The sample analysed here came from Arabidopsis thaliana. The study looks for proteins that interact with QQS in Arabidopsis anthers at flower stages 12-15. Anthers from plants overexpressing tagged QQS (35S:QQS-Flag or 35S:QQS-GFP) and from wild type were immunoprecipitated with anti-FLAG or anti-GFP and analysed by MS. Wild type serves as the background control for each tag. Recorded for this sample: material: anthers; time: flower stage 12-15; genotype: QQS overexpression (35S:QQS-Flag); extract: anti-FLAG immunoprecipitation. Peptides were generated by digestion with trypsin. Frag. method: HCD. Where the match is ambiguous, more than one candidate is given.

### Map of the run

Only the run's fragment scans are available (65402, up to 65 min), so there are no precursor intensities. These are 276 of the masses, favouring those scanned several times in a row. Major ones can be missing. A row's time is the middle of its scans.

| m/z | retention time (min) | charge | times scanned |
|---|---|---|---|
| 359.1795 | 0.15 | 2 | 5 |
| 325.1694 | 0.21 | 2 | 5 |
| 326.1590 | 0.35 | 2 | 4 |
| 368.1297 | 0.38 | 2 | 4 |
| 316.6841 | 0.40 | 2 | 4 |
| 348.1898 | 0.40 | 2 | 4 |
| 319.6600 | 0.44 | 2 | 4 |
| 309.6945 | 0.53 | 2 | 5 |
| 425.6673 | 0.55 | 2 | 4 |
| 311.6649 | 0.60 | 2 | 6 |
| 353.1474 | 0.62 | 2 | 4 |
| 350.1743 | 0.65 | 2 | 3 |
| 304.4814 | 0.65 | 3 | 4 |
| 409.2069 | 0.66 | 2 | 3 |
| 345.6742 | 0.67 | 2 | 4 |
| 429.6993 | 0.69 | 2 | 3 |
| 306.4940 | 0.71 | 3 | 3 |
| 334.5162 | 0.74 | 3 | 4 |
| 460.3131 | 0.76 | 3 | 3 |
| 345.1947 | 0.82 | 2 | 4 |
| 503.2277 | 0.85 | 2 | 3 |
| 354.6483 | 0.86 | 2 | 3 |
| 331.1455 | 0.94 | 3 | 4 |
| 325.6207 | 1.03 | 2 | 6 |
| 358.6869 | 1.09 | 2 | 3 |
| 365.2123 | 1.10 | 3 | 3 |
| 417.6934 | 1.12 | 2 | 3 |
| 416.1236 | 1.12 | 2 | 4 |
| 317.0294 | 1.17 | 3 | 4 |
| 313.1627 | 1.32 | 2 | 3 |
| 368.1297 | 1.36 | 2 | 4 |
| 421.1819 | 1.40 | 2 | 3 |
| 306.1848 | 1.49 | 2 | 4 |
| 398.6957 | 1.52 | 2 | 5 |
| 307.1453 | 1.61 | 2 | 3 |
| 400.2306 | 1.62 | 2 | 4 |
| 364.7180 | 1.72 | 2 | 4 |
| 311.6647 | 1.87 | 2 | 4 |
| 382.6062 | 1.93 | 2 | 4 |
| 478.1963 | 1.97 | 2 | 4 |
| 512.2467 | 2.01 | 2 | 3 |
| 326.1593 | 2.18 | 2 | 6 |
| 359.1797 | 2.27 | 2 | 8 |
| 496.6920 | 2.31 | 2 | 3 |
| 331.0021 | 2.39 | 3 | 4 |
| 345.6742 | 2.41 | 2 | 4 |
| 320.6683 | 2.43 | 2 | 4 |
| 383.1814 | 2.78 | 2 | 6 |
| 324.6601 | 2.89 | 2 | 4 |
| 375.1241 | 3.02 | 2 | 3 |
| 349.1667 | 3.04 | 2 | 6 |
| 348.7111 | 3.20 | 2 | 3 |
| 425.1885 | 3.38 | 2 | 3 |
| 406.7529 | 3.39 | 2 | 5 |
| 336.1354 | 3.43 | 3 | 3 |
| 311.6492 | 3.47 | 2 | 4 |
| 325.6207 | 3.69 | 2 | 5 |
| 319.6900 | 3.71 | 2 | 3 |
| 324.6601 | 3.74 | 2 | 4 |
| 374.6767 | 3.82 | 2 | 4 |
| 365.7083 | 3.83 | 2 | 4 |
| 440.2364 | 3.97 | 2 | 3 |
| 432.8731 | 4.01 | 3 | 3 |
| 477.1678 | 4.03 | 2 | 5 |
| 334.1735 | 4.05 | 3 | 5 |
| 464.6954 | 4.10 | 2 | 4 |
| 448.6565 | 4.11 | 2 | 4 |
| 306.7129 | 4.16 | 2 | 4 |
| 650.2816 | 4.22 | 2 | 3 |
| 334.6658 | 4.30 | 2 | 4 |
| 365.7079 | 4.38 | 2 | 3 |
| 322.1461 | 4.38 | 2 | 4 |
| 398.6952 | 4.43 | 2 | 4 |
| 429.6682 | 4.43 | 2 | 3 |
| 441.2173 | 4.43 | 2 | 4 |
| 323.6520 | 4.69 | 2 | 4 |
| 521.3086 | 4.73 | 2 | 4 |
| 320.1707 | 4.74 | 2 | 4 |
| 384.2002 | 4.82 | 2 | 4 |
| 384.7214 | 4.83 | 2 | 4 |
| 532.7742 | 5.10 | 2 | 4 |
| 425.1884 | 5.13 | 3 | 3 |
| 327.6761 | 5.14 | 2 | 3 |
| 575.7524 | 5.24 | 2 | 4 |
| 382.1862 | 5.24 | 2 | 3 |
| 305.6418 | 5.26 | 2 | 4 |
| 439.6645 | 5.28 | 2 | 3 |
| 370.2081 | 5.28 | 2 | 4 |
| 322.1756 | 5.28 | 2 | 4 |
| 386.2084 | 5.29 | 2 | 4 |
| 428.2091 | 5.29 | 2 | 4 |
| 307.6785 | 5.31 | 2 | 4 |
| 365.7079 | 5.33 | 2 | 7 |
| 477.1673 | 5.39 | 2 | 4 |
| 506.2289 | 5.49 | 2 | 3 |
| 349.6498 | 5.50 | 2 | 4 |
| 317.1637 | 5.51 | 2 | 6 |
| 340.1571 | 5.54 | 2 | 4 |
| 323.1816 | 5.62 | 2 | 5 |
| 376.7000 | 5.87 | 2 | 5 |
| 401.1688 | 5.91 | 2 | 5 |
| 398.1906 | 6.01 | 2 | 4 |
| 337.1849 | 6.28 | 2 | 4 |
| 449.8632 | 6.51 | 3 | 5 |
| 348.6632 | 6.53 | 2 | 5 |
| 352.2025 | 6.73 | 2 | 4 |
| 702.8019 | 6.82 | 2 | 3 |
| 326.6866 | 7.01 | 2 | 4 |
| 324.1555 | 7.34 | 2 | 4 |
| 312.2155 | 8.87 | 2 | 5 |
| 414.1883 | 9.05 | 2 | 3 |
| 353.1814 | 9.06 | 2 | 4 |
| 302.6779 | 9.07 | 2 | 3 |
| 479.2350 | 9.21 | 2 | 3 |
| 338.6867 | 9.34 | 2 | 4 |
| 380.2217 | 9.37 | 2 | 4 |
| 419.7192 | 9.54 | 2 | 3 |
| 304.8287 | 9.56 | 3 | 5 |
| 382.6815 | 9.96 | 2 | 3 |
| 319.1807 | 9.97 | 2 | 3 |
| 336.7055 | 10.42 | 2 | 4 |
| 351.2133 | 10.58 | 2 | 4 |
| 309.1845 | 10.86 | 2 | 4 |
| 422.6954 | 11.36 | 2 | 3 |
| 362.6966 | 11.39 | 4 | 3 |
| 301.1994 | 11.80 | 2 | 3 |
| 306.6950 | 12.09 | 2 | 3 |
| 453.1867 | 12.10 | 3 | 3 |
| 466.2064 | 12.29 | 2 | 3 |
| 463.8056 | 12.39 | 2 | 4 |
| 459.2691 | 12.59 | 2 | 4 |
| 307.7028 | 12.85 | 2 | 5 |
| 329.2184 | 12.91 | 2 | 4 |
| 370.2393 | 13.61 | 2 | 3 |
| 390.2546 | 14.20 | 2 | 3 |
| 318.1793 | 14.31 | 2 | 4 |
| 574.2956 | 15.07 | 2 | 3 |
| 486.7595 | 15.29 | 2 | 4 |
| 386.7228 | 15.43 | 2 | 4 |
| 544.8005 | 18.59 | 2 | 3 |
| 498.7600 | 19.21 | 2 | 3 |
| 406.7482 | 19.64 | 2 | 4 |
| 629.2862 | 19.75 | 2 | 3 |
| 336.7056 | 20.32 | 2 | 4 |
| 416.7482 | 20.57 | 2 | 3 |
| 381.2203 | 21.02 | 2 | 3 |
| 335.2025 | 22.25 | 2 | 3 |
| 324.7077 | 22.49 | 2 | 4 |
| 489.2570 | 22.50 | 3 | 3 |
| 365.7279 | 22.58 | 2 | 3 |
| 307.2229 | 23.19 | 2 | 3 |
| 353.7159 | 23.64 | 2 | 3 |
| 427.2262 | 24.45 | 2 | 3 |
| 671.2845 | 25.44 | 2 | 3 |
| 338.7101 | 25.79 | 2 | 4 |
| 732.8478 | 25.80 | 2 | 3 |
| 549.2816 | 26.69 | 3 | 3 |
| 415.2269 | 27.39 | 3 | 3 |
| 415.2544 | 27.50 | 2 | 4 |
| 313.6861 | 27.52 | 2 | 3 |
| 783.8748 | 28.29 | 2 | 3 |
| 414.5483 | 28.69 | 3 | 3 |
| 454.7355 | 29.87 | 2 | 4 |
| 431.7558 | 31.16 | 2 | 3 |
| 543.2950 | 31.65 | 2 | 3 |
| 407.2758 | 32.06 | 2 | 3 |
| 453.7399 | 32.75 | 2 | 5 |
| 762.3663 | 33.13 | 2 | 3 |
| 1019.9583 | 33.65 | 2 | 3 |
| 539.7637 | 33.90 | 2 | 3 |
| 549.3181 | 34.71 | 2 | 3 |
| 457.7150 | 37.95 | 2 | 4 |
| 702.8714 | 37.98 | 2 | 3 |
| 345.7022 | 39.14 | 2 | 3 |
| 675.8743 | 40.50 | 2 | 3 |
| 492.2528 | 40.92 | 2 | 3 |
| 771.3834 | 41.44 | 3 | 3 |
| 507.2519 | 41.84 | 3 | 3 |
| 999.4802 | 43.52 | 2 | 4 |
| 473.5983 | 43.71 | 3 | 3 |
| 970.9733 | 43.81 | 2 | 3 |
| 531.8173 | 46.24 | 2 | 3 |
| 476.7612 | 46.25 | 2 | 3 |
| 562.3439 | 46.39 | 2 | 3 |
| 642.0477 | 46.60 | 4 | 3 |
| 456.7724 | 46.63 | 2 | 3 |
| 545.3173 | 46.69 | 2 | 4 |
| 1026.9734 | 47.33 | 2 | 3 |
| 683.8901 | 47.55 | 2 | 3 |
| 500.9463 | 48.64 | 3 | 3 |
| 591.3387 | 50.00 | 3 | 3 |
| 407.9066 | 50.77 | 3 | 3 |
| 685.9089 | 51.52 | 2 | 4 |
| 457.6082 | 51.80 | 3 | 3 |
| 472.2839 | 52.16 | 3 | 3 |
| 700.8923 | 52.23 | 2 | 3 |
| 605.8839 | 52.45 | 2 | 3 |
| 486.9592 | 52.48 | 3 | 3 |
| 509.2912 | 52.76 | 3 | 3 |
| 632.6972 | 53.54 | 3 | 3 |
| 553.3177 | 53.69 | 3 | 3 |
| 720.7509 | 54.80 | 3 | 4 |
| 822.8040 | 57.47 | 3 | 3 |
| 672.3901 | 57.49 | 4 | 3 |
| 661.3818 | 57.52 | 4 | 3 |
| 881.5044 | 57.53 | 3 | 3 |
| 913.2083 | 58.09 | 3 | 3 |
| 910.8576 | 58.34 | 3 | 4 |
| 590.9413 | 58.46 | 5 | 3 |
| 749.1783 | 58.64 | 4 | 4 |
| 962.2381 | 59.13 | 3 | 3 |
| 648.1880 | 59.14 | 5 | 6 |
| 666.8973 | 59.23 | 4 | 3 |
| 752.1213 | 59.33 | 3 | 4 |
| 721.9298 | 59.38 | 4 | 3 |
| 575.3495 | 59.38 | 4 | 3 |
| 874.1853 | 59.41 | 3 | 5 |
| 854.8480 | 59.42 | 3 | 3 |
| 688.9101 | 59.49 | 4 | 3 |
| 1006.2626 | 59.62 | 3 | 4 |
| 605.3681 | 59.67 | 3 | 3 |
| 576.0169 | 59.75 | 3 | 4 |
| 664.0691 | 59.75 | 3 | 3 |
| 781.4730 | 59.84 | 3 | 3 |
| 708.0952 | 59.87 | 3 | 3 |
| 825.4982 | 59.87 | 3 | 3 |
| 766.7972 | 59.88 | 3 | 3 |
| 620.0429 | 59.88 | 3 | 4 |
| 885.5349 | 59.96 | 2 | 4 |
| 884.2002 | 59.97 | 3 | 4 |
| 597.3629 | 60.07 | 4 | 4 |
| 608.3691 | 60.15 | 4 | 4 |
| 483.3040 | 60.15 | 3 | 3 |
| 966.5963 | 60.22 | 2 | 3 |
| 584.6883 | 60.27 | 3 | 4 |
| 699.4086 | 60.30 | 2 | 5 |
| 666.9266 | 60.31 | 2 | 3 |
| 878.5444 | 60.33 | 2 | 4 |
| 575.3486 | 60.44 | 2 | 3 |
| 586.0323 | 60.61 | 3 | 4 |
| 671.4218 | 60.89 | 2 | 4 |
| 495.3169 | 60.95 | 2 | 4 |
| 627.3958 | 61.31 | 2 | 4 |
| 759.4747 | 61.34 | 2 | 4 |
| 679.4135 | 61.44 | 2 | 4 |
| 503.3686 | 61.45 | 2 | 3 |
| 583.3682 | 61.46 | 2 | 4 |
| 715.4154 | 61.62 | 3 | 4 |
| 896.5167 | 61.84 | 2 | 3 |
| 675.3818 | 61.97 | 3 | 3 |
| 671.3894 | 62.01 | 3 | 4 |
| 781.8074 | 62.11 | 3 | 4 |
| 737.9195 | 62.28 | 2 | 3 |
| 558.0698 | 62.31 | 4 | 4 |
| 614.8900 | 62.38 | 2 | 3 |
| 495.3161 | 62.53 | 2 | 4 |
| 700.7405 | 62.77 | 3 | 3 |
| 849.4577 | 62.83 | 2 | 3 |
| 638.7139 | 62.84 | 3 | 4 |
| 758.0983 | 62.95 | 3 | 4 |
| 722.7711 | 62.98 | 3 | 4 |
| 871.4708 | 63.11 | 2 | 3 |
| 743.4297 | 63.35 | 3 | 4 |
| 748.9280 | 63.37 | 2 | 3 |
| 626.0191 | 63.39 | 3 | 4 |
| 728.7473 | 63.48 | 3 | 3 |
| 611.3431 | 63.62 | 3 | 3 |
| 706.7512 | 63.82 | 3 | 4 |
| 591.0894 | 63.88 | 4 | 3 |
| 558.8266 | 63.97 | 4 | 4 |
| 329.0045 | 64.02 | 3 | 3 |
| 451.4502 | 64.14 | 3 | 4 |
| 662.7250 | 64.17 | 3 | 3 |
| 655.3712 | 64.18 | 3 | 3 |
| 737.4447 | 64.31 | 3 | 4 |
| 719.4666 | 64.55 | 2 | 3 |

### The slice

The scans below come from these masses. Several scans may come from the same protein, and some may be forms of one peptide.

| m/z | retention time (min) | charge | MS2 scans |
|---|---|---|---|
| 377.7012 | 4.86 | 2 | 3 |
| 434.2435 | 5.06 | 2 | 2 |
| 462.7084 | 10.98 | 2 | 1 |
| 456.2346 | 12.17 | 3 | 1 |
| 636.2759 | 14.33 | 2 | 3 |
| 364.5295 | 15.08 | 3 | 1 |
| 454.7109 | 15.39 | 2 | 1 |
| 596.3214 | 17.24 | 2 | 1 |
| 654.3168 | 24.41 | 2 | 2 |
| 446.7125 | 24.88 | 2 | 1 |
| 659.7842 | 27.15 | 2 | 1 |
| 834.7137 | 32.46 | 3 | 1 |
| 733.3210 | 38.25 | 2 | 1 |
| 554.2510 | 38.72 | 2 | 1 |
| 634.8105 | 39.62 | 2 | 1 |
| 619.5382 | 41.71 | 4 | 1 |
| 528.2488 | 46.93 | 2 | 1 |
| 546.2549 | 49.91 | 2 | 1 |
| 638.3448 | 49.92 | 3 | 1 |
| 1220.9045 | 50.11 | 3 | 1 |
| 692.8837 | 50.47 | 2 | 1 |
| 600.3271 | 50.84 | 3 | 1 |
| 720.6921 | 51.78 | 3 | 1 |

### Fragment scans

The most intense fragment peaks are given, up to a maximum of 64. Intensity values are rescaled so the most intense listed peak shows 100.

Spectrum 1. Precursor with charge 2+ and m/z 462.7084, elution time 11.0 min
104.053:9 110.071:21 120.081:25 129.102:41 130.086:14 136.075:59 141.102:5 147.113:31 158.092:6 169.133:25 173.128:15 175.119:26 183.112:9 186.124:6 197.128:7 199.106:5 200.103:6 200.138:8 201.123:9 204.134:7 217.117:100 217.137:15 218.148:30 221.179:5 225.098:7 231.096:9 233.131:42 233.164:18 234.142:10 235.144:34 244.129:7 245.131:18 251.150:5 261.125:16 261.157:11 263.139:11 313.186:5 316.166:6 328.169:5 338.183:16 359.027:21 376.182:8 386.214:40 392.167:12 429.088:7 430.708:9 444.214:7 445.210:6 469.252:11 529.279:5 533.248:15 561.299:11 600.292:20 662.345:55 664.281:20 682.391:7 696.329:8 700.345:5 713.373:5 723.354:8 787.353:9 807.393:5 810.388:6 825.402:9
Shortlist:
1. M(ox)LMM(ox)PGGR | 95%
Source protein: Trifunctional UDP-glucose 4,6-dehydratase/UDP-4-keto-6-deoxy-D-glucose 3,5-epimerase/UDP-4-keto-L-rhamnose-reductase RHM1 (RHM1, Q9SYM5) (or a close relative)
Assignments:
* 175.119 = y_1
* 386.214 = y_4
* 533.248 = y_5
* 664.281 = y_6
* 261.125 = b_2
* 392.167 = b_3
* 158.092 = y_1-NH3
* 469.252 = y_5-CH4SO
* 600.292 = y_6-CH4SO
* 713.373 = y_7-CH4SO
* 197.128 = b_2-CH4SO
* 328.169 = b_3-CH4SO
* 233.131 = a_2
* 430.708 = prec-CH4SO^2+
* 104.053 = imm. M

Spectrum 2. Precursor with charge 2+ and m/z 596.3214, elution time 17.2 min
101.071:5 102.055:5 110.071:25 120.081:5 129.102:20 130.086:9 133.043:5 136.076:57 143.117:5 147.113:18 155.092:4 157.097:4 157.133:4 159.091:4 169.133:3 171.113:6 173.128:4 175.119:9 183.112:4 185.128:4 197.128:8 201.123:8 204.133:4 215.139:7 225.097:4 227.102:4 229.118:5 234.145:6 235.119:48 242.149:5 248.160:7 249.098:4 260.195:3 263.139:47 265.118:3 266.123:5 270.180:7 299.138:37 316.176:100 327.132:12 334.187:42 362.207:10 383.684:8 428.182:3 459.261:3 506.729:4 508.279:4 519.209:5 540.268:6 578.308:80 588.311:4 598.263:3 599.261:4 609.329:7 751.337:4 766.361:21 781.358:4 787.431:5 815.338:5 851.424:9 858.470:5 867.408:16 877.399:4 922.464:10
Shortlist:
1. VGIANQTTM(ox)LK | 90%
Source protein: 4-hydroxy-3-methylbut-2-enyl diphosphate reductase, chloroplastic (ISPH, Q94B35)
Assignments:
* 147.113 = y_1
* 260.195 = y_2
* 508.279 = y_4
* 609.329 = y_5
* 851.424 = y_7
* 922.464 = y_8
* 157.097 = b_2
* 270.180 = b_3
* 130.086 = y_1-NH3
* 787.431 = y_7-CH4SO
* 858.470 = y_8-CH4SO
* 129.102 = a_2
* 101.071 = imm. Q

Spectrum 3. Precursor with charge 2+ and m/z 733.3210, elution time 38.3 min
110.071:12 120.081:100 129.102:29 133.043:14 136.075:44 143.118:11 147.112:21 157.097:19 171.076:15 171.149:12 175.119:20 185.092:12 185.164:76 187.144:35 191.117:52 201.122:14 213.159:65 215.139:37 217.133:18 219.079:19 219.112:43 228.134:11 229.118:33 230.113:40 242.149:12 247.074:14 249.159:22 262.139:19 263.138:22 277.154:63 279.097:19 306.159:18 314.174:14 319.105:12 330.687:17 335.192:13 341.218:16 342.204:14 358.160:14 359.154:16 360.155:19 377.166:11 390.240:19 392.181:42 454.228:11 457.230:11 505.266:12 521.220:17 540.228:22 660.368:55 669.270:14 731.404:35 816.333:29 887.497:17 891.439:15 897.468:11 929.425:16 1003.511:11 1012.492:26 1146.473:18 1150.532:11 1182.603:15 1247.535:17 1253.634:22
Shortlist:
1. FATGC(cam)IFEYDDK | 99%
Source protein: Trifunctional UDP-glucose 4,6-dehydratase/UDP-4-keto-6-deoxy-D-glucose 3,5-epimerase/UDP-4-keto-L-rhamnose-reductase RHM1 (RHM1, Q9SYM5)
Assignments:
* 147.112 = y_1
* 262.139 = y_2
* 377.166 = y_3
* 540.228 = y_4
* 669.270 = y_5
* 816.333 = y_6
* 929.425 = y_7
* 1146.473 = y_9
* 219.112 = b_2
* 129.102 = y_1-H2O
* 359.154 = y_3-H2O
* 191.117 = a_2
* 230.113 = int. ATG
* 319.105 = int. TGC(cam)
* 120.081 = imm. F
* 133.043 = imm. C(cam)
* 136.075 = imm. Y

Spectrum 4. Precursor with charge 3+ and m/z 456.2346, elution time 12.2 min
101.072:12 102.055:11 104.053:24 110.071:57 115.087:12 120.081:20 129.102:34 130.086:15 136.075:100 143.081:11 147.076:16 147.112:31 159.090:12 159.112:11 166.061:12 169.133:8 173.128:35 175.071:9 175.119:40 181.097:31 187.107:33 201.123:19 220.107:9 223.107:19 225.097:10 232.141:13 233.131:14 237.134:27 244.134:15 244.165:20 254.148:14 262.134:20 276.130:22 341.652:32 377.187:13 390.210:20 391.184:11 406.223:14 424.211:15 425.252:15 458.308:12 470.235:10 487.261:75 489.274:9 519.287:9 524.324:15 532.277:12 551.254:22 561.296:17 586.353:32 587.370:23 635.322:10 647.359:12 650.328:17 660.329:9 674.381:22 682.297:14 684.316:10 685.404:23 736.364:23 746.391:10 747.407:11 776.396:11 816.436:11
Shortlist:
1. PSQTHMVVPSQR | 99%
Source protein: Trifunctional UDP-glucose 4,6-dehydratase/UDP-4-keto-6-deoxy-D-glucose 3,5-epimerase/UDP-4-keto-L-rhamnose-reductase RHM1 (RHM1, Q9SYM5)
Assignments:
* 175.119 = y_1
* 390.210 = y_3
* 487.261 = y_4
* 244.134 = y_4^2+
* 685.404 = y_6
* 816.436 = y_7
* 635.322 = y_11^2+
* 551.254 = b_5
* 276.130 = b_5^2+
* 682.297 = b_6
* 341.652 = b_6^2+
* 391.184 = b_7^2+
* 470.235 = y_4-NH3
* 101.072 = imm. Q
* 104.053 = imm. M
* 110.071 = imm. H

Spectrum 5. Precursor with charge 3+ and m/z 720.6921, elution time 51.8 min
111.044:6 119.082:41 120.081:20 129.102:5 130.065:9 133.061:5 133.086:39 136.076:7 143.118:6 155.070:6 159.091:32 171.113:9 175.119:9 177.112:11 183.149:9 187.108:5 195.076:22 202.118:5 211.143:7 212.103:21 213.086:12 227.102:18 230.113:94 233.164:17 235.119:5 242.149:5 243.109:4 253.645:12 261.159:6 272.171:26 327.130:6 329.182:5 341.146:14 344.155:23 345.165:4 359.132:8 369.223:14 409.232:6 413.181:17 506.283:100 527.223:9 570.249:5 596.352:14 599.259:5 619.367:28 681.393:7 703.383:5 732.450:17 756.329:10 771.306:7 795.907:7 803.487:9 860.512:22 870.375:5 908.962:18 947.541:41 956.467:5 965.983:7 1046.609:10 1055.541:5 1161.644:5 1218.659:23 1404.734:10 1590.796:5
Shortlist:
1. TQNPEWWGDVSGALLPHPR | 99%
Source protein: Trifunctional UDP-glucose 4,6-dehydratase/UDP-4-keto-6-deoxy-D-glucose 3,5-epimerase/UDP-4-keto-L-rhamnose-reductase RHM1 (RHM1, Q9SYM5) (or a close relative)
Assignments:
* 175.119 = y_1
* 272.171 = y_2
* 409.232 = y_3
* 506.283 = y_4
* 253.645 = y_4^2+
* 619.367 = y_5
* 732.450 = y_6
* 803.487 = y_7
* 860.512 = y_8
* 947.541 = y_9
* 1046.609 = y_10
* 1161.644 = y_11
* 1218.659 = y_12
* 1404.734 = y_13
* 795.907 = y_14^2+
* 908.962 = y_16^2+
* 965.983 = y_17^2+
* 230.113 = b_2
* 344.155 = b_3
* 570.249 = b_5
* 756.329 = b_6
* 212.103 = b_2-H2O
* 213.086 = b_2-NH3
* 327.130 = b_3-NH3
* 202.118 = a_2
* 183.149 = int. LP-CO
* 187.108 = int. VS
* 211.143 = int. LP
* 227.102 = int. PE
* 235.119 = int. PH
* 242.149 = int. GAL
* 243.109 = int. QN
* 329.182 = int. SGAL
* 341.146 = int. NPE
* 359.132 = int. WGD
* 413.181 = int. PEW
* 527.223 = int. NPEW
* 599.259 = int. PEWW
* 771.306 = int. PEWWGD
* 159.091 = imm. W

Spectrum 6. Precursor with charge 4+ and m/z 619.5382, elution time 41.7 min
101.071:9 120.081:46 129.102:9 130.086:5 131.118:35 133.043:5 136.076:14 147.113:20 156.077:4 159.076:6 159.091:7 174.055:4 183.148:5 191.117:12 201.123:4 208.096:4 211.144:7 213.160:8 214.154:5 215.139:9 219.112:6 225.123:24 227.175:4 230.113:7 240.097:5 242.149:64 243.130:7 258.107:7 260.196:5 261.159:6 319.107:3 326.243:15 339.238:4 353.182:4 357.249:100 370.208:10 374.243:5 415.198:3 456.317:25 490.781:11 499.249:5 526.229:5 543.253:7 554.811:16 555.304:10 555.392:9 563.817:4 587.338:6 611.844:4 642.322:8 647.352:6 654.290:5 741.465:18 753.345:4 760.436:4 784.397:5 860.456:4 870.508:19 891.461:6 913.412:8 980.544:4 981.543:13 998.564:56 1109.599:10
Shortlist:
1. FATGC(cam)IFEYDDKHPEGSGIGFK | 60%
Source protein: Trifunctional UDP-glucose 4,6-dehydratase/UDP-4-keto-6-deoxy-D-glucose 3,5-epimerase/UDP-4-keto-L-rhamnose-reductase RHM1 (RHM1, Q9SYM5), if the peptide is right
Assignments:
* 147.113 = y_1
* 261.159 = y_5^2+
* 891.461 = y_9
* 913.412 = y_16^2+
* 219.112 = b_2
* 129.102 = y_1-H2O
* 130.086 = y_1-NH3
* 647.352 = y_7-H2O
* 191.117 = a_2
* 120.081 = imm. F
* 133.043 = imm. C(cam)
* 136.076 = imm. Y

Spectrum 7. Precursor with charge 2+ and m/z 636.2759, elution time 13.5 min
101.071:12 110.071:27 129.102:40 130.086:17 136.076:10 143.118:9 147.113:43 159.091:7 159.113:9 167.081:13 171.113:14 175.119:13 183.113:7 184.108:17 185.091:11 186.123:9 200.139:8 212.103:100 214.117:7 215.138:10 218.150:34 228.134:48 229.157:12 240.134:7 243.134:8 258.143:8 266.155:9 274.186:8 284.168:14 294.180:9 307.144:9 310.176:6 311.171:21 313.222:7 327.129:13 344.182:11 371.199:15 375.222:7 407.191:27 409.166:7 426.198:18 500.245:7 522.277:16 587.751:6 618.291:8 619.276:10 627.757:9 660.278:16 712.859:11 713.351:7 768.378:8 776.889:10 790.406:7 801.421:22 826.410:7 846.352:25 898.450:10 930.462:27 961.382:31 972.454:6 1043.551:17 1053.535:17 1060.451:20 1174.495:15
Shortlist:
1. PNVDWC(cam)ESHK | 99%
Source protein: Trifunctional UDP-glucose 4,6-dehydratase/UDP-4-keto-6-deoxy-D-glucose 3,5-epimerase/UDP-4-keto-L-rhamnose-reductase RHM1 (RHM1, Q9SYM5) (or a close relative)
Assignments:
* 147.113 = y_1
* 284.168 = y_2
* 371.199 = y_3
* 500.245 = y_4
* 660.278 = y_5
* 846.352 = y_6
* 961.382 = y_7
* 1060.451 = y_8
* 1174.495 = y_9
* 587.751 = y_9^2+
* 212.103 = b_2
* 311.171 = b_3
* 426.198 = b_4
* 129.102 = y_1-H2O
* 130.086 = y_1-NH3
* 184.108 = a_2
* 627.757 = prec-NH3^2+
* 186.123 = int. NV-CO
* 214.117 = int. NV
* 110.071 = imm. H
* 159.091 = imm. W

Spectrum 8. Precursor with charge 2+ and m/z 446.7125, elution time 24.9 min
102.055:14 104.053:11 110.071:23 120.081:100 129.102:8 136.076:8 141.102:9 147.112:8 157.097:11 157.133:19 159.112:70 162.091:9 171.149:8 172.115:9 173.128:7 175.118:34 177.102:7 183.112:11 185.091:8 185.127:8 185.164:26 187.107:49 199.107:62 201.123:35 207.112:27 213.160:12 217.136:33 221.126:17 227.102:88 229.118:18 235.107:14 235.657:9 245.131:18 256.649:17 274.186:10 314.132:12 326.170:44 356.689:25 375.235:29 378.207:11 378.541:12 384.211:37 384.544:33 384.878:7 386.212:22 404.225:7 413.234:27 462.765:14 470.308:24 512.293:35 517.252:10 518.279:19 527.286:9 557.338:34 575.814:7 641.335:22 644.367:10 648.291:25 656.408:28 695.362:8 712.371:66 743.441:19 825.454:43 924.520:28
Shortlist:
1. MLMMPGGR | 90%
Source protein: Trifunctional UDP-glucose 4,6-dehydratase/UDP-4-keto-6-deoxy-D-glucose 3,5-epimerase/UDP-4-keto-L-rhamnose-reductase RHM1 (RHM1, Q9SYM5) (or a close relative)
Assignments:
* 175.118 = y_1
* 386.212 = y_4
* 517.252 = y_5
* 648.291 = y_6
* 245.131 = b_2
* 217.136 = a_2
* 104.053 = imm. M
Probably co-isolated: VSPEVIAEHTVR/3 at m/z 446.24, with b_2 187.107, y_2 274.186, y_3 375.235, y_4 512.293, y_5 641.335, y_6 712.371, y_7 825.454, y_8 924.520

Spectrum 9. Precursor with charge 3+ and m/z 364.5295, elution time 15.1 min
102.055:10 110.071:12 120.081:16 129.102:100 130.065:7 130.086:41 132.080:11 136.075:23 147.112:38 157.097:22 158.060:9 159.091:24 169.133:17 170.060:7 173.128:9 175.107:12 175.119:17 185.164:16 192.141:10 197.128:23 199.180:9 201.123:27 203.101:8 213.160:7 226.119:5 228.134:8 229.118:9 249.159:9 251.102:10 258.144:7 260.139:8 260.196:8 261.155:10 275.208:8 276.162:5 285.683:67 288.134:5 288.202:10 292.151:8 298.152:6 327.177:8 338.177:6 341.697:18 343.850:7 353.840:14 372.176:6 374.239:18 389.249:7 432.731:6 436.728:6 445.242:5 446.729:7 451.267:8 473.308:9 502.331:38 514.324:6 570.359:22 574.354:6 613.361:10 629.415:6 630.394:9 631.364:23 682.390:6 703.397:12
Shortlist:
1. TTWEEGLKK | 99%
Source protein: Trifunctional UDP-glucose 4,6-dehydratase/UDP-4-keto-6-deoxy-D-glucose 3,5-epimerase/UDP-4-keto-L-rhamnose-reductase RHM1 (RHM1, Q9SYM5)
Assignments:
* 147.112 = y_1
* 275.208 = y_2
* 574.354 = y_5
* 703.397 = y_6
* 445.242 = y_7^2+
* 203.101 = b_2
* 129.102 = y_1-H2O
* 130.086 = y_1-NH3
* 436.728 = y_7-NH3^2+
* 175.107 = a_2
* 102.055 = imm. E
* 159.091 = imm. W

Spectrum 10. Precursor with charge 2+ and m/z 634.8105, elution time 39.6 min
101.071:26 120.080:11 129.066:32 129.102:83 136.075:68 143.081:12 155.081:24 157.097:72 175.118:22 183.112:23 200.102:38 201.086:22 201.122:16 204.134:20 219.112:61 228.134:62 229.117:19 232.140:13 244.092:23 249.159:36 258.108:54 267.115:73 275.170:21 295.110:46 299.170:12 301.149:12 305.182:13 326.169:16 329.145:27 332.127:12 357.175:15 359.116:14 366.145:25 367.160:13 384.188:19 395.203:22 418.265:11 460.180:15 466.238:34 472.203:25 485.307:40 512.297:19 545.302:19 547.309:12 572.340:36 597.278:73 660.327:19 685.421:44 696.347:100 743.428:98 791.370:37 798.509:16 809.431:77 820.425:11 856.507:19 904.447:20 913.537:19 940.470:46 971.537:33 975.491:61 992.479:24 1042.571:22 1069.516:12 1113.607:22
Shortlist:
1. AGAEMLVMAYGR | 99%
Source protein: Trifunctional UDP-glucose 4,6-dehydratase/UDP-4-keto-6-deoxy-D-glucose 3,5-epimerase/UDP-4-keto-L-rhamnose-reductase RHM1 (RHM1, Q9SYM5) (or a close relative)
Assignments:
* 175.118 = y_1
* 232.140 = y_2
* 395.203 = y_3
* 466.238 = y_4
* 597.278 = y_5
* 696.347 = y_6
* 809.431 = y_7
* 940.470 = y_8
* 1069.516 = y_9
* 129.066 = b_2
* 200.102 = b_3
* 329.145 = b_4
* 460.180 = b_5
* 101.071 = a_2
* 301.149 = a_4
* 258.108 = int. GAE
* 332.127 = int. AEM
* 366.145 = int. MAY
* 136.075 = imm. Y
Probably co-isolated: GVAADLPVELTGK/2 at m/z 635.36, with b_2 157.097, y_2 204.134, b_3 228.134, b_4 299.170, y_3 305.182, y_4 418.265, y_5 547.309, y_7 743.428, y_8 856.507, y_9 971.537, y_10 1042.571, y_11 1113.607

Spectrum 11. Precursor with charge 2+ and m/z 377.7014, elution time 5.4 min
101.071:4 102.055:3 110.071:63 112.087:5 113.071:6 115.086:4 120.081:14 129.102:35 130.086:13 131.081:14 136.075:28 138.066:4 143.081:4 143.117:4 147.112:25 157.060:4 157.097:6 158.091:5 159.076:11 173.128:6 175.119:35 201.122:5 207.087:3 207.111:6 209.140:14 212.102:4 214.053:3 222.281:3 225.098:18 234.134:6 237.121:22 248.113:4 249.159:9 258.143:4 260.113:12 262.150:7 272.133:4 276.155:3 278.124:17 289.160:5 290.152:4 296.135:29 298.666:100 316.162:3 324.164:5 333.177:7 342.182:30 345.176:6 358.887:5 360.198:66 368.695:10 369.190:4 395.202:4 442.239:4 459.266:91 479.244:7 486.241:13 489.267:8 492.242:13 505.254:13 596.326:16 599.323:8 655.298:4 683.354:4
Shortlist:
1. ASHVANR | 99%
Source protein: Trifunctional UDP-glucose 4,6-dehydratase/UDP-4-keto-6-deoxy-D-glucose 3,5-epimerase/UDP-4-keto-L-rhamnose-reductase RHM1 (RHM1, Q9SYM5) (or a close relative)
Assignments:
* 175.119 = y_1
* 289.160 = y_2
* 360.198 = y_3
* 459.266 = y_4
* 596.326 = y_5
* 298.666 = y_5^2+
* 683.354 = y_6
* 342.182 = y_6^2+
* 159.076 = b_2
* 296.135 = b_3
* 395.202 = b_4
* 158.091 = y_1-NH3
* 272.133 = y_2-NH3
* 442.239 = y_4-NH3
* 290.152 = y_5-NH3^2+
* 333.177 = y_6-H2O^2+
* 278.124 = b_3-H2O
* 131.081 = a_2
* 368.695 = prec-H2O^2+
* 369.190 = prec-NH3^2+
* 207.087 = int. SH-H2O
* 225.098 = int. SH
* 324.164 = int. SHV
* 110.071 = imm. H
* 112.087 = imm. R-NH3

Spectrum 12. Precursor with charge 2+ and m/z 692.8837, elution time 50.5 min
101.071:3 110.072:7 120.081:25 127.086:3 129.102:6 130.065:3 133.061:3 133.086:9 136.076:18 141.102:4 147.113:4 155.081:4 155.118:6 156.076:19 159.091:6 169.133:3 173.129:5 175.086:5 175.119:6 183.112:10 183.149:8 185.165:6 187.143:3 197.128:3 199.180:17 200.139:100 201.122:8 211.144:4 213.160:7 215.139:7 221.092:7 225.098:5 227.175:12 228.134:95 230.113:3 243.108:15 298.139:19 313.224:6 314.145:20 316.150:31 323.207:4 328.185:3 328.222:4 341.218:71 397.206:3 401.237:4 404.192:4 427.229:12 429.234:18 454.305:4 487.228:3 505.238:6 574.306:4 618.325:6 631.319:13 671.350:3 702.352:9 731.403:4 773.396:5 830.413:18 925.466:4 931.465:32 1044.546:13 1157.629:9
Shortlist:
1. NILITGAAGFIASH | 99%
Source protein: Trifunctional UDP-glucose 4,6-dehydratase/UDP-4-keto-6-deoxy-D-glucose 3,5-epimerase/UDP-4-keto-L-rhamnose-reductase RHM1 (RHM1, Q9SYM5) (or a close relative)
Assignments:
* 156.076 = y_1
* 243.108 = y_2
* 314.145 = y_3
* 427.229 = y_4
* 631.319 = y_6
* 702.352 = y_7
* 773.396 = y_8
* 830.413 = y_9
* 931.465 = y_10
* 1044.546 = y_11
* 1157.629 = y_12
* 228.134 = b_2
* 341.218 = b_3
* 454.305 = b_4
* 225.098 = y_2-H2O
* 323.207 = b_3-H2O
* 200.139 = a_2
* 313.224 = a_3
* 187.143 = int. IT-CO
* 197.128 = int. IT-H2O
* 199.180 = int. IL-CO
* 215.139 = int. IT
* 227.175 = int. IL
* 230.113 = int. TGA
* 328.222 = int. LIT
* 110.072 = imm. H
* 120.081 = imm. F

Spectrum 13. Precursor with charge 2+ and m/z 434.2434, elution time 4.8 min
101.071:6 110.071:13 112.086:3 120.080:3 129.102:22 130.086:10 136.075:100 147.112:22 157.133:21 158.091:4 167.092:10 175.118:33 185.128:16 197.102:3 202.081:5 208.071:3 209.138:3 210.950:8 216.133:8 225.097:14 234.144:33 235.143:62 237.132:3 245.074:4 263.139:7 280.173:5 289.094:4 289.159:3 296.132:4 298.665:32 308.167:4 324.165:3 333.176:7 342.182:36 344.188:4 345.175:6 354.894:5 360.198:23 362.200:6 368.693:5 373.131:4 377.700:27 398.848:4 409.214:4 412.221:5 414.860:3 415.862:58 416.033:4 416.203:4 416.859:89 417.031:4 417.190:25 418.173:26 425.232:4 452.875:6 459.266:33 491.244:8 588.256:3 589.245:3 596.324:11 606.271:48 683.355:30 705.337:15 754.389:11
Against scan 11, the neutral mass is about 113.08 Da heavier. Shared peaks include that scan's y_1, y_2, y_3, y_4, y_5, y_5^2+, y_6 and y_6^2+. Shifted by that mass: that scan's b_3 to 409.214 (b_4 here).
Shortlist:
1. IASHVANR | 99%
Source protein: Trifunctional UDP-glucose 4,6-dehydratase/UDP-4-keto-6-deoxy-D-glucose 3,5-epimerase/UDP-4-keto-L-rhamnose-reductase RHM1 (RHM1, Q9SYM5) (or a close relative)
Assignments:
* 175.118 = y_1
* 289.159 = y_2
* 360.198 = y_3
* 459.266 = y_4
* 596.324 = y_5
* 298.665 = y_5^2+
* 683.355 = y_6
* 342.182 = y_6^2+
* 754.389 = y_7
* 377.700 = y_7^2+
* 185.128 = b_2
* 409.214 = b_4
* 158.091 = y_1-NH3
* 333.176 = y_6-H2O^2+
* 368.693 = y_7-H2O^2+
* 157.133 = a_2
* 425.232 = prec-H2O^2+
* 296.132 = int. ASH
* 324.165 = int. SHV
* 110.071 = imm. H
* 112.086 = imm. R-NH3

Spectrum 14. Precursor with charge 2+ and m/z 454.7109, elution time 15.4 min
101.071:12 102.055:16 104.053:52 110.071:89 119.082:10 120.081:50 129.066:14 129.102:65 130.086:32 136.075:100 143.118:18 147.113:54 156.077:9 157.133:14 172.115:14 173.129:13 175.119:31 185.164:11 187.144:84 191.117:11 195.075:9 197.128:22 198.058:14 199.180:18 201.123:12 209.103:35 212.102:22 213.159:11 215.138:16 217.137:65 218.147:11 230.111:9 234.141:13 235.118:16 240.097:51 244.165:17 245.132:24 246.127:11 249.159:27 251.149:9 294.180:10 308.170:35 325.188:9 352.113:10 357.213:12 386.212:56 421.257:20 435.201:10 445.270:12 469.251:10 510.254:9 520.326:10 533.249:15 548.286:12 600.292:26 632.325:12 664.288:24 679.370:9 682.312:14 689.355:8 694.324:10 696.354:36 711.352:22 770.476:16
Against scan 1, the neutral mass is about 16.00 Da lighter. The peaks in common include that scan's y_1, y_4, y_5 and y_6. Shifted by that mass: that scan's b_2 to 245.132.
Shortlist:
1. MLMM(ox)PGGR | 95%
Source protein: Trifunctional UDP-glucose 4,6-dehydratase/UDP-4-keto-6-deoxy-D-glucose 3,5-epimerase/UDP-4-keto-L-rhamnose-reductase RHM1 (RHM1, Q9SYM5) (or a close relative)
Assignments:
* 175.119 = y_1
* 386.212 = y_4
* 533.249 = y_5
* 664.288 = y_6
* 245.132 = b_2
* 469.251 = y_5-CH4SO
* 600.292 = y_6-CH4SO
* 217.137 = a_2
* 104.053 = imm. M

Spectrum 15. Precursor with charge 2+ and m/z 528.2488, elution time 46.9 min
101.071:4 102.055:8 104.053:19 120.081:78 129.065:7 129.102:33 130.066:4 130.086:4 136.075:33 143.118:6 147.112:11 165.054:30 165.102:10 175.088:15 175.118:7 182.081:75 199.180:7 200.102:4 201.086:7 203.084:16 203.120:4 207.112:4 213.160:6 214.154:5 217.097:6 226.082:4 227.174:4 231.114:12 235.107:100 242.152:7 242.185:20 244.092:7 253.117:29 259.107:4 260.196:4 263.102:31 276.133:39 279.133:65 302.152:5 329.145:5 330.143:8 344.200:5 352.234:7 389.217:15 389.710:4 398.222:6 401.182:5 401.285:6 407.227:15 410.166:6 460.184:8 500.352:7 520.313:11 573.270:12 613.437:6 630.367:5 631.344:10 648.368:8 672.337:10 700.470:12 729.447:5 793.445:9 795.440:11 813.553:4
Against scan 10, the neutral mass is about 213.12 Da lighter. Shared peaks include that scan's b_2, b_3, b_4 and b_5. Shifted by that mass: that scan's y_3 to 182.081 (y_1 here), y_4 to 253.117 (y_2 here).
Shortlist:
1. AGAEMLVMAY | 99%
Source protein: Trifunctional UDP-glucose 4,6-dehydratase/UDP-4-keto-6-deoxy-D-glucose 3,5-epimerase/UDP-4-keto-L-rhamnose-reductase RHM1 (RHM1, Q9SYM5) (or a close relative)
Assignments:
* 182.081 = y_1
* 253.117 = y_2
* 129.065 = b_2
* 200.102 = b_3
* 329.145 = b_4
* 460.184 = b_5
* 573.270 = b_6
* 672.337 = b_7
* 235.107 = y_2-H2O
* 101.071 = a_2
* 302.152 = int. VMA
* 344.200 = int. MLV
* 102.055 = imm. E
* 104.053 = imm. M
* 136.075 = imm. Y

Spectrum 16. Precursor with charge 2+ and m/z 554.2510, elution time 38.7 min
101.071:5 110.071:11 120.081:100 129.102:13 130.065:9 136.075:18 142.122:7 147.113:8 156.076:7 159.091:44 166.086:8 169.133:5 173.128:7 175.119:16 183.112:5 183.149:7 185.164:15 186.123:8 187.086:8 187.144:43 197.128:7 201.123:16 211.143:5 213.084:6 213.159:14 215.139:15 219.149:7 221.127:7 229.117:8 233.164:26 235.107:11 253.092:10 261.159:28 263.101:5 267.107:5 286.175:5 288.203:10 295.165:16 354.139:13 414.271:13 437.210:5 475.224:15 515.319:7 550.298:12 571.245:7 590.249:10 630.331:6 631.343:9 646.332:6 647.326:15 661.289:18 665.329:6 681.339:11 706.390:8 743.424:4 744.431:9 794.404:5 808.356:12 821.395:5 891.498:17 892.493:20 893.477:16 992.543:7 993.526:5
Shortlist:
1. EHGLLMM(ox)NF | 55%
Source protein: Trifunctional UDP-glucose 4,6-dehydratase/UDP-4-keto-6-deoxy-D-glucose 3,5-epimerase/UDP-4-keto-L-rhamnose-reductase RHM1 (RHM1, Q9SYM5), if the peptide is right
Assignments:
* 166.086 = y_1
* 267.107 = b_2
* 437.210 = b_4
* 550.298 = b_5
* 681.339 = b_6
* 263.101 = y_2-NH3
* 110.071 = imm. H
* 120.081 = imm. F

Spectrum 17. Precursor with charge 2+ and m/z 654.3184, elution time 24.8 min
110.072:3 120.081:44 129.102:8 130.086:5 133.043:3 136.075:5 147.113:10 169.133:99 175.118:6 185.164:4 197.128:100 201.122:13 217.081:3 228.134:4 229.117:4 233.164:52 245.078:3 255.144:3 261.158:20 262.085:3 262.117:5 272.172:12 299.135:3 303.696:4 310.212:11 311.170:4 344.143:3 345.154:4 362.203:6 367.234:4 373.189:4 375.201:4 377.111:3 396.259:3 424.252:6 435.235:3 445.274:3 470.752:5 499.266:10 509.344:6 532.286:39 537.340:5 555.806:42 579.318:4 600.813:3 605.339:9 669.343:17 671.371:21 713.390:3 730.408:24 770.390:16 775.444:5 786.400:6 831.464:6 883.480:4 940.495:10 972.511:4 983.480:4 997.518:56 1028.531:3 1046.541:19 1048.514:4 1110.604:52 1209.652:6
Shortlist:
1. LFNM(ox)DPEANIK | 99%
Source protein: Trifunctional UDP-glucose 4,6-dehydratase/UDP-4-keto-6-deoxy-D-glucose 3,5-epimerase/UDP-4-keto-L-rhamnose-reductase RHM1 (RHM1, Q9SYM5)
Assignments:
* 147.113 = y_1
* 445.274 = y_4
* 671.371 = y_6
* 786.400 = y_7
* 261.158 = b_2
* 375.201 = b_3
* 129.102 = y_1-H2O
* 130.086 = y_1-NH3
* 983.480 = y_9-CH4SO
* 233.164 = a_2
* 120.081 = imm. F

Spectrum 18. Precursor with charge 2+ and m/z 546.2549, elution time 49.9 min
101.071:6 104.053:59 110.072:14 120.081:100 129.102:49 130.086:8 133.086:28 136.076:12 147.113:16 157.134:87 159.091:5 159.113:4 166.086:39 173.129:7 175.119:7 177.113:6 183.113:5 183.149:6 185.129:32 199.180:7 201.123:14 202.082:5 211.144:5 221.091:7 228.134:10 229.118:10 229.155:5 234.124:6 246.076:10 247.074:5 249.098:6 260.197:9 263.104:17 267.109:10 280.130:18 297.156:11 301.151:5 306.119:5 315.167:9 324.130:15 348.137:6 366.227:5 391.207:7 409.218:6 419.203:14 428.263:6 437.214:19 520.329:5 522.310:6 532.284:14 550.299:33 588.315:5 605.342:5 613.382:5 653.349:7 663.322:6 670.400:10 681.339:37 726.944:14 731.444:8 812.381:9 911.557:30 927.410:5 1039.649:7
Shortlist:
1. EHGLLMMNF | 99%
Source protein: Trifunctional UDP-glucose 4,6-dehydratase/UDP-4-keto-6-deoxy-D-glucose 3,5-epimerase/UDP-4-keto-L-rhamnose-reductase RHM1 (RHM1, Q9SYM5)
Assignments:
* 166.086 = y_1
* 280.130 = y_2
* 267.109 = b_2
* 324.130 = b_3
* 437.214 = b_4
* 550.299 = b_5
* 681.339 = b_6
* 812.381 = b_7
* 263.104 = y_2-NH3
* 249.098 = b_2-H2O
* 306.119 = b_3-H2O
* 419.203 = b_4-H2O
* 532.284 = b_5-H2O
* 663.322 = b_6-H2O
* 409.218 = a_4
* 653.349 = a_6
* 104.053 = imm. M
* 110.072 = imm. H
* 120.081 = imm. F

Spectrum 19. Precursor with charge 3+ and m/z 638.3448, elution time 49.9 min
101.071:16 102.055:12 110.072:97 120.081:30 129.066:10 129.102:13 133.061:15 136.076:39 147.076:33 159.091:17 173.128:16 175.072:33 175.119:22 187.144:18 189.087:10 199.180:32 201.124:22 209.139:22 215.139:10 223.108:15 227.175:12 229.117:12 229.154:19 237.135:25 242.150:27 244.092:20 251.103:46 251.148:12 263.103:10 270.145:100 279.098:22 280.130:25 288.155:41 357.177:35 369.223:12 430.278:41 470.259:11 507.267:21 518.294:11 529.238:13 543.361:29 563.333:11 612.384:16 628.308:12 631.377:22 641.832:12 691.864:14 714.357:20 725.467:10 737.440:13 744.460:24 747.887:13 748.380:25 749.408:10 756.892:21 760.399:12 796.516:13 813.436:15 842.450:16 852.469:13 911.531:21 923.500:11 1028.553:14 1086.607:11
Shortlist:
1. SSLLQDIQSVKPTHVFN | 99%
Source protein: Trifunctional UDP-glucose 4,6-dehydratase/UDP-4-keto-6-deoxy-D-glucose 3,5-epimerase/UDP-4-keto-L-rhamnose-reductase RHM1 (RHM1, Q9SYM5)
Assignments:
* 133.061 = y_1
* 280.130 = y_2
* 714.357 = y_6
* 842.450 = y_7
* 1028.553 = y_9
* 756.892 = y_13^2+
* 813.436 = y_14^2+
* 175.072 = b_2
* 288.155 = b_3
* 263.103 = y_2-NH3
* 747.887 = y_13-H2O^2+
* 748.380 = y_13-NH3^2+
* 270.145 = b_3-H2O
* 147.076 = a_2
* 357.177 = int. LQD
* 470.259 = int. LLQD
* 101.071 = imm. Q
* 110.072 = imm. H
* 120.081 = imm. F

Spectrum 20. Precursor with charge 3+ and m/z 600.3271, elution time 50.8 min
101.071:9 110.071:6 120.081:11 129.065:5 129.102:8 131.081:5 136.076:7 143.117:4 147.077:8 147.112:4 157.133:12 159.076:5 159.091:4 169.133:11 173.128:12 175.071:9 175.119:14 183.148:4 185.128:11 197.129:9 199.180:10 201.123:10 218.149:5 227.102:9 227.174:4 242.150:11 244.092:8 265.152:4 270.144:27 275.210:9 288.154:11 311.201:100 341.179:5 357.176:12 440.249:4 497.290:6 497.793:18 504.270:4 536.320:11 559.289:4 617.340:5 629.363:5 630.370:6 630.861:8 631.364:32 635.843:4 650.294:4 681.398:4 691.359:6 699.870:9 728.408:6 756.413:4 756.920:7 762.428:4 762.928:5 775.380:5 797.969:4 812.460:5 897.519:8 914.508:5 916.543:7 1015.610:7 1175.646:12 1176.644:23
Relative to scan 19, the neutral mass is about 114.05 Da lighter. The peaks in common include scan 19's b_2 and b_3. Shifted by that mass, divided by the ion's charge: that scan's y_7 to 728.408 (y_6 here), y_9 to 914.508 (y_8 here), y_13^2+ to 699.870 (y_12^2+ here), y_14^2+ to 756.413 (y_13^2+ here).
Shortlist:
1. SSLLQDIQSVKPTHVF | 90%
Source protein: Trifunctional UDP-glucose 4,6-dehydratase/UDP-4-keto-6-deoxy-D-glucose 3,5-epimerase/UDP-4-keto-L-rhamnose-reductase RHM1 (RHM1, Q9SYM5)
Assignments:
* 265.152 = y_2
* 728.408 = y_6
* 914.508 = y_8
* 635.843 = y_11^2+
* 699.870 = y_12^2+
* 756.413 = y_13^2+
* 175.071 = b_2
* 288.154 = b_3
* 691.359 = y_12-NH3^2+
* 270.144 = b_3-H2O
* 147.077 = a_2
* 101.071 = imm. Q
* 110.071 = imm. H
* 120.081 = imm. F
* 756.920 = y_13^2+ isotope

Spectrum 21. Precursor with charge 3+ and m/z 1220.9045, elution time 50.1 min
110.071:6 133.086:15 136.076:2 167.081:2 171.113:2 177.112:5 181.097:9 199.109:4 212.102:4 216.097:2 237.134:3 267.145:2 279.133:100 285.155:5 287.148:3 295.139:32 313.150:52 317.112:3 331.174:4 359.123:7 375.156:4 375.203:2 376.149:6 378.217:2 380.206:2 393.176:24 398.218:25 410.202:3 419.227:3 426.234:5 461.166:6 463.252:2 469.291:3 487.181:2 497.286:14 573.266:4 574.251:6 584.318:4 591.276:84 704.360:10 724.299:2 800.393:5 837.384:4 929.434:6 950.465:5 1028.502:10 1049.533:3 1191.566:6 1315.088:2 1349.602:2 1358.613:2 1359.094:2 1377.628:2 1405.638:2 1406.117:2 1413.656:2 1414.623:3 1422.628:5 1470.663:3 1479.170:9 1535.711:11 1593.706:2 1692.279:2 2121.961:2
Shortlist:
1. FIHVSTDEVYGETDEDALVGNHEASQLLPTNPY | 99%
Source protein: Trifunctional UDP-glucose 4,6-dehydratase/UDP-4-keto-6-deoxy-D-glucose 3,5-epimerase/UDP-4-keto-L-rhamnose-reductase RHM1 (RHM1, Q9SYM5)
Assignments:
* 279.133 = y_2
* 393.176 = y_3
* 591.276 = y_5
* 704.360 = y_6
* 398.218 = b_3
* 497.286 = b_4
* 584.318 = b_5
* 800.393 = b_7
* 929.434 = b_8
* 1028.502 = b_9
* 1191.566 = b_10
* 1377.628 = b_12
* 1593.706 = b_14
* 1315.088 = b_24^2+
* 1422.628 = b_26^2+
* 1479.170 = b_27^2+
* 1535.711 = b_28^2+
* 376.149 = y_3-NH3
* 573.266 = y_5-H2O
* 574.251 = y_5-NH3
* 380.206 = b_3-H2O
* 1349.602 = b_25-H2O^2+
* 1470.663 = b_27-NH3^2+
* 469.291 = a_4
* 171.113 = int. PT-CO
* 181.097 = int. PT-H2O
* 199.109 = int. PT
* 212.102 = int. NP
* 216.097 = int. SQ
* 237.134 = int. HV
* 295.139 = int. PTN-H2O
* 313.150 = int. PTN
* 410.202 = int. PTNP
* 426.234 = int. LPTN
* 110.071 = imm. H
* 136.076 = imm. Y

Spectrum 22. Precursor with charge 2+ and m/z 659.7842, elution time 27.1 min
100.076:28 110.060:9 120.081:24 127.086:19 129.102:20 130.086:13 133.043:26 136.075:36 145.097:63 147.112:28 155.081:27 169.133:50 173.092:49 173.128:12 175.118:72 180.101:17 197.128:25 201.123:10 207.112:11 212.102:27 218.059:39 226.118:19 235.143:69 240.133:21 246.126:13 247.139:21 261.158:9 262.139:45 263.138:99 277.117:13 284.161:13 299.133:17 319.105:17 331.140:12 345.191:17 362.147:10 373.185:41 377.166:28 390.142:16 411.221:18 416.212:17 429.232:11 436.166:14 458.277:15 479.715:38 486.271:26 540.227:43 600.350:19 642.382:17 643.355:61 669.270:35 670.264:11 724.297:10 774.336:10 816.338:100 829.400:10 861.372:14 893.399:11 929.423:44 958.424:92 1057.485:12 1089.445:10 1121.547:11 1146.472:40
Relative to scan 3, this peptide measures about 147.07 Da lighter. The peaks in common include that scan's y_1, y_2, y_3, y_4, y_5, y_6, y_7 and y_9.
Shortlist:
1. ATGC(cam)IFEYDDK | 99%
Source protein: Trifunctional UDP-glucose 4,6-dehydratase/UDP-4-keto-6-deoxy-D-glucose 3,5-epimerase/UDP-4-keto-L-rhamnose-reductase RHM1 (RHM1, Q9SYM5)
Assignments:
* 147.112 = y_1
* 262.139 = y_2
* 377.166 = y_3
* 540.227 = y_4
* 669.270 = y_5
* 816.338 = y_6
* 929.423 = y_7
* 1089.445 = y_8
* 1146.472 = y_9
* 173.092 = b_2
* 390.142 = b_4
* 129.102 = y_1-H2O
* 130.086 = y_1-NH3
* 155.081 = b_2-H2O
* 212.102 = b_3-H2O
* 145.097 = a_2
* 362.147 = a_4
* 319.105 = int. TGC(cam)
* 331.140 = int. GC(cam)I
* 120.081 = imm. F
* 133.043 = imm. C(cam)
* 136.075 = imm. Y

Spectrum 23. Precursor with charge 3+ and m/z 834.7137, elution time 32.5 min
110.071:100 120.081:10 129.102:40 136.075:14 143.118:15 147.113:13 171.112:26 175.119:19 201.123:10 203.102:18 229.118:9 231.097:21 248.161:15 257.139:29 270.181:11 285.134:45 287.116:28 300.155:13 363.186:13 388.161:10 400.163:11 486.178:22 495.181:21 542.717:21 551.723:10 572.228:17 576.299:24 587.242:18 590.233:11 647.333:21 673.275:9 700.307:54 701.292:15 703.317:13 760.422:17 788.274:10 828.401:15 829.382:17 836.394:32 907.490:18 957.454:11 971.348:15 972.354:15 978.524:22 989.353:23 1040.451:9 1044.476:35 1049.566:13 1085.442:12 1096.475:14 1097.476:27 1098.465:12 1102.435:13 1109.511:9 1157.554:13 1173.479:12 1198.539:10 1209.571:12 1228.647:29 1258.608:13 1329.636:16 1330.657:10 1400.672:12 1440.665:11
Shortlist:
1. HFDGSEDNSLAATLSEKPSQTHM | 99%
Source protein: Trifunctional UDP-glucose 4,6-dehydratase/UDP-4-keto-6-deoxy-D-glucose 3,5-epimerase/UDP-4-keto-L-rhamnose-reductase RHM1 (RHM1, Q9SYM5)
Assignments:
* 287.116 = y_2
* 388.161 = y_3
* 700.307 = y_6
* 828.401 = y_7
* 957.454 = y_8
* 1044.476 = y_9
* 1157.554 = y_10
* 1258.608 = y_11
* 1329.636 = y_12
* 1400.672 = y_13
* 1109.511 = y_21^2+
* 285.134 = b_2
* 400.163 = b_3
* 788.274 = b_7
* 989.353 = b_9
* 495.181 = b_9^2+
* 1102.435 = b_10
* 551.723 = b_10^2+
* 1173.479 = b_11
* 587.242 = b_11^2+
* 673.275 = b_13^2+
* 971.348 = b_9-H2O
* 486.178 = b_9-H2O^2+
* 542.717 = b_10-H2O^2+
* 257.139 = a_2
* 201.123 = int. SL
* 110.071 = imm. H
* 120.081 = imm. F
* 972.354 = b_9-H2O isotope

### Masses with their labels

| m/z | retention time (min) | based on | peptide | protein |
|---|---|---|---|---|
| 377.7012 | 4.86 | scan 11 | ASHVANR | RHM1 (or a close relative) |
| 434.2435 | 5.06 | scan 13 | IASHVANR | RHM1 (or a close relative) |
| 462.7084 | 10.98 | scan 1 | M(ox)LMM(ox)PGGR | RHM1 (or a close relative) |
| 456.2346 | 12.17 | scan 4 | PSQTHMVVPSQR | RHM1 |
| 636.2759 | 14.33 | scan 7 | PNVDWC(cam)ESHK | RHM1 (or a close relative) |
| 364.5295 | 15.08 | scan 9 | TTWEEGLKK | RHM1 |
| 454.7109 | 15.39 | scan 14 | MLMM(ox)PGGR | RHM1 (or a close relative) |
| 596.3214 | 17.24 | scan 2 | VGIANQTTM(ox)LK | ISPH |
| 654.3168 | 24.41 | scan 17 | LFNM(ox)DPEANIK | RHM1 |
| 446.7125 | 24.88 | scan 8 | MLMMPGGR | RHM1 (or a close relative) |
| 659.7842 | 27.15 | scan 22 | ATGC(cam)IFEYDDK | RHM1 |
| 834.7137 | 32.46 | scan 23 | HFDGSEDNSLAATLSEKPSQTHM | RHM1 |
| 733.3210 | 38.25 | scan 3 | FATGC(cam)IFEYDDK | RHM1 |
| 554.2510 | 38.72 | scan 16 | EHGLLMM(ox)NF (uncertain) | RHM1, if the peptide is right |
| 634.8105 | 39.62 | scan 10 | AGAEMLVMAYGR | RHM1 (or a close relative) |
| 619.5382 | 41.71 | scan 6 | FATGC(cam)IFEYDDKHPEGSGIGFK (uncertain) | RHM1, if the peptide is right |
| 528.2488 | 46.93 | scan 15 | AGAEMLVMAY | RHM1 (or a close relative) |
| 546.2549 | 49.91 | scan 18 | EHGLLMMNF | RHM1 |
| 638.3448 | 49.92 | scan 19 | SSLLQDIQSVKPTHVFN | RHM1 |
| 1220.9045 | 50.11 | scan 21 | FIHVSTDEVYGETDEDALVGNHEASQLLPTNPY | RHM1 |
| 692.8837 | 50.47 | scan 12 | NILITGAAGFIASH | RHM1 (or a close relative) |
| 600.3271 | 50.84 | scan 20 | SSLLQDIQSVKPTHVF | RHM1 |
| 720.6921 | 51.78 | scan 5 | TQNPEWWGDVSGALLPHPR | RHM1 (or a close relative) |

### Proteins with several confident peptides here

- Scans 1, 3, 4, 5, 7, 8, 9, 10, 11, 12, 13, 14, 15, 17, 18, 19, 20, 21, 22 and 23: 18 peptides of Trifunctional UDP-glucose 4,6-dehydratase/UDP-4-keto-6-deoxy-D-glucose 3,5-epimerase/UDP-4-keto-L-rhamnose-reductase RHM1 (RHM1, Q9SYM5). These scans cover residues 8-25, 127-159, 164-175, 268-278, 306-314, 320-375, 422-438, 446-455 and 475-494 of its 669 residues. 8 of the peptides could also come from a close relative. Scans 6 and 16 may belong here too.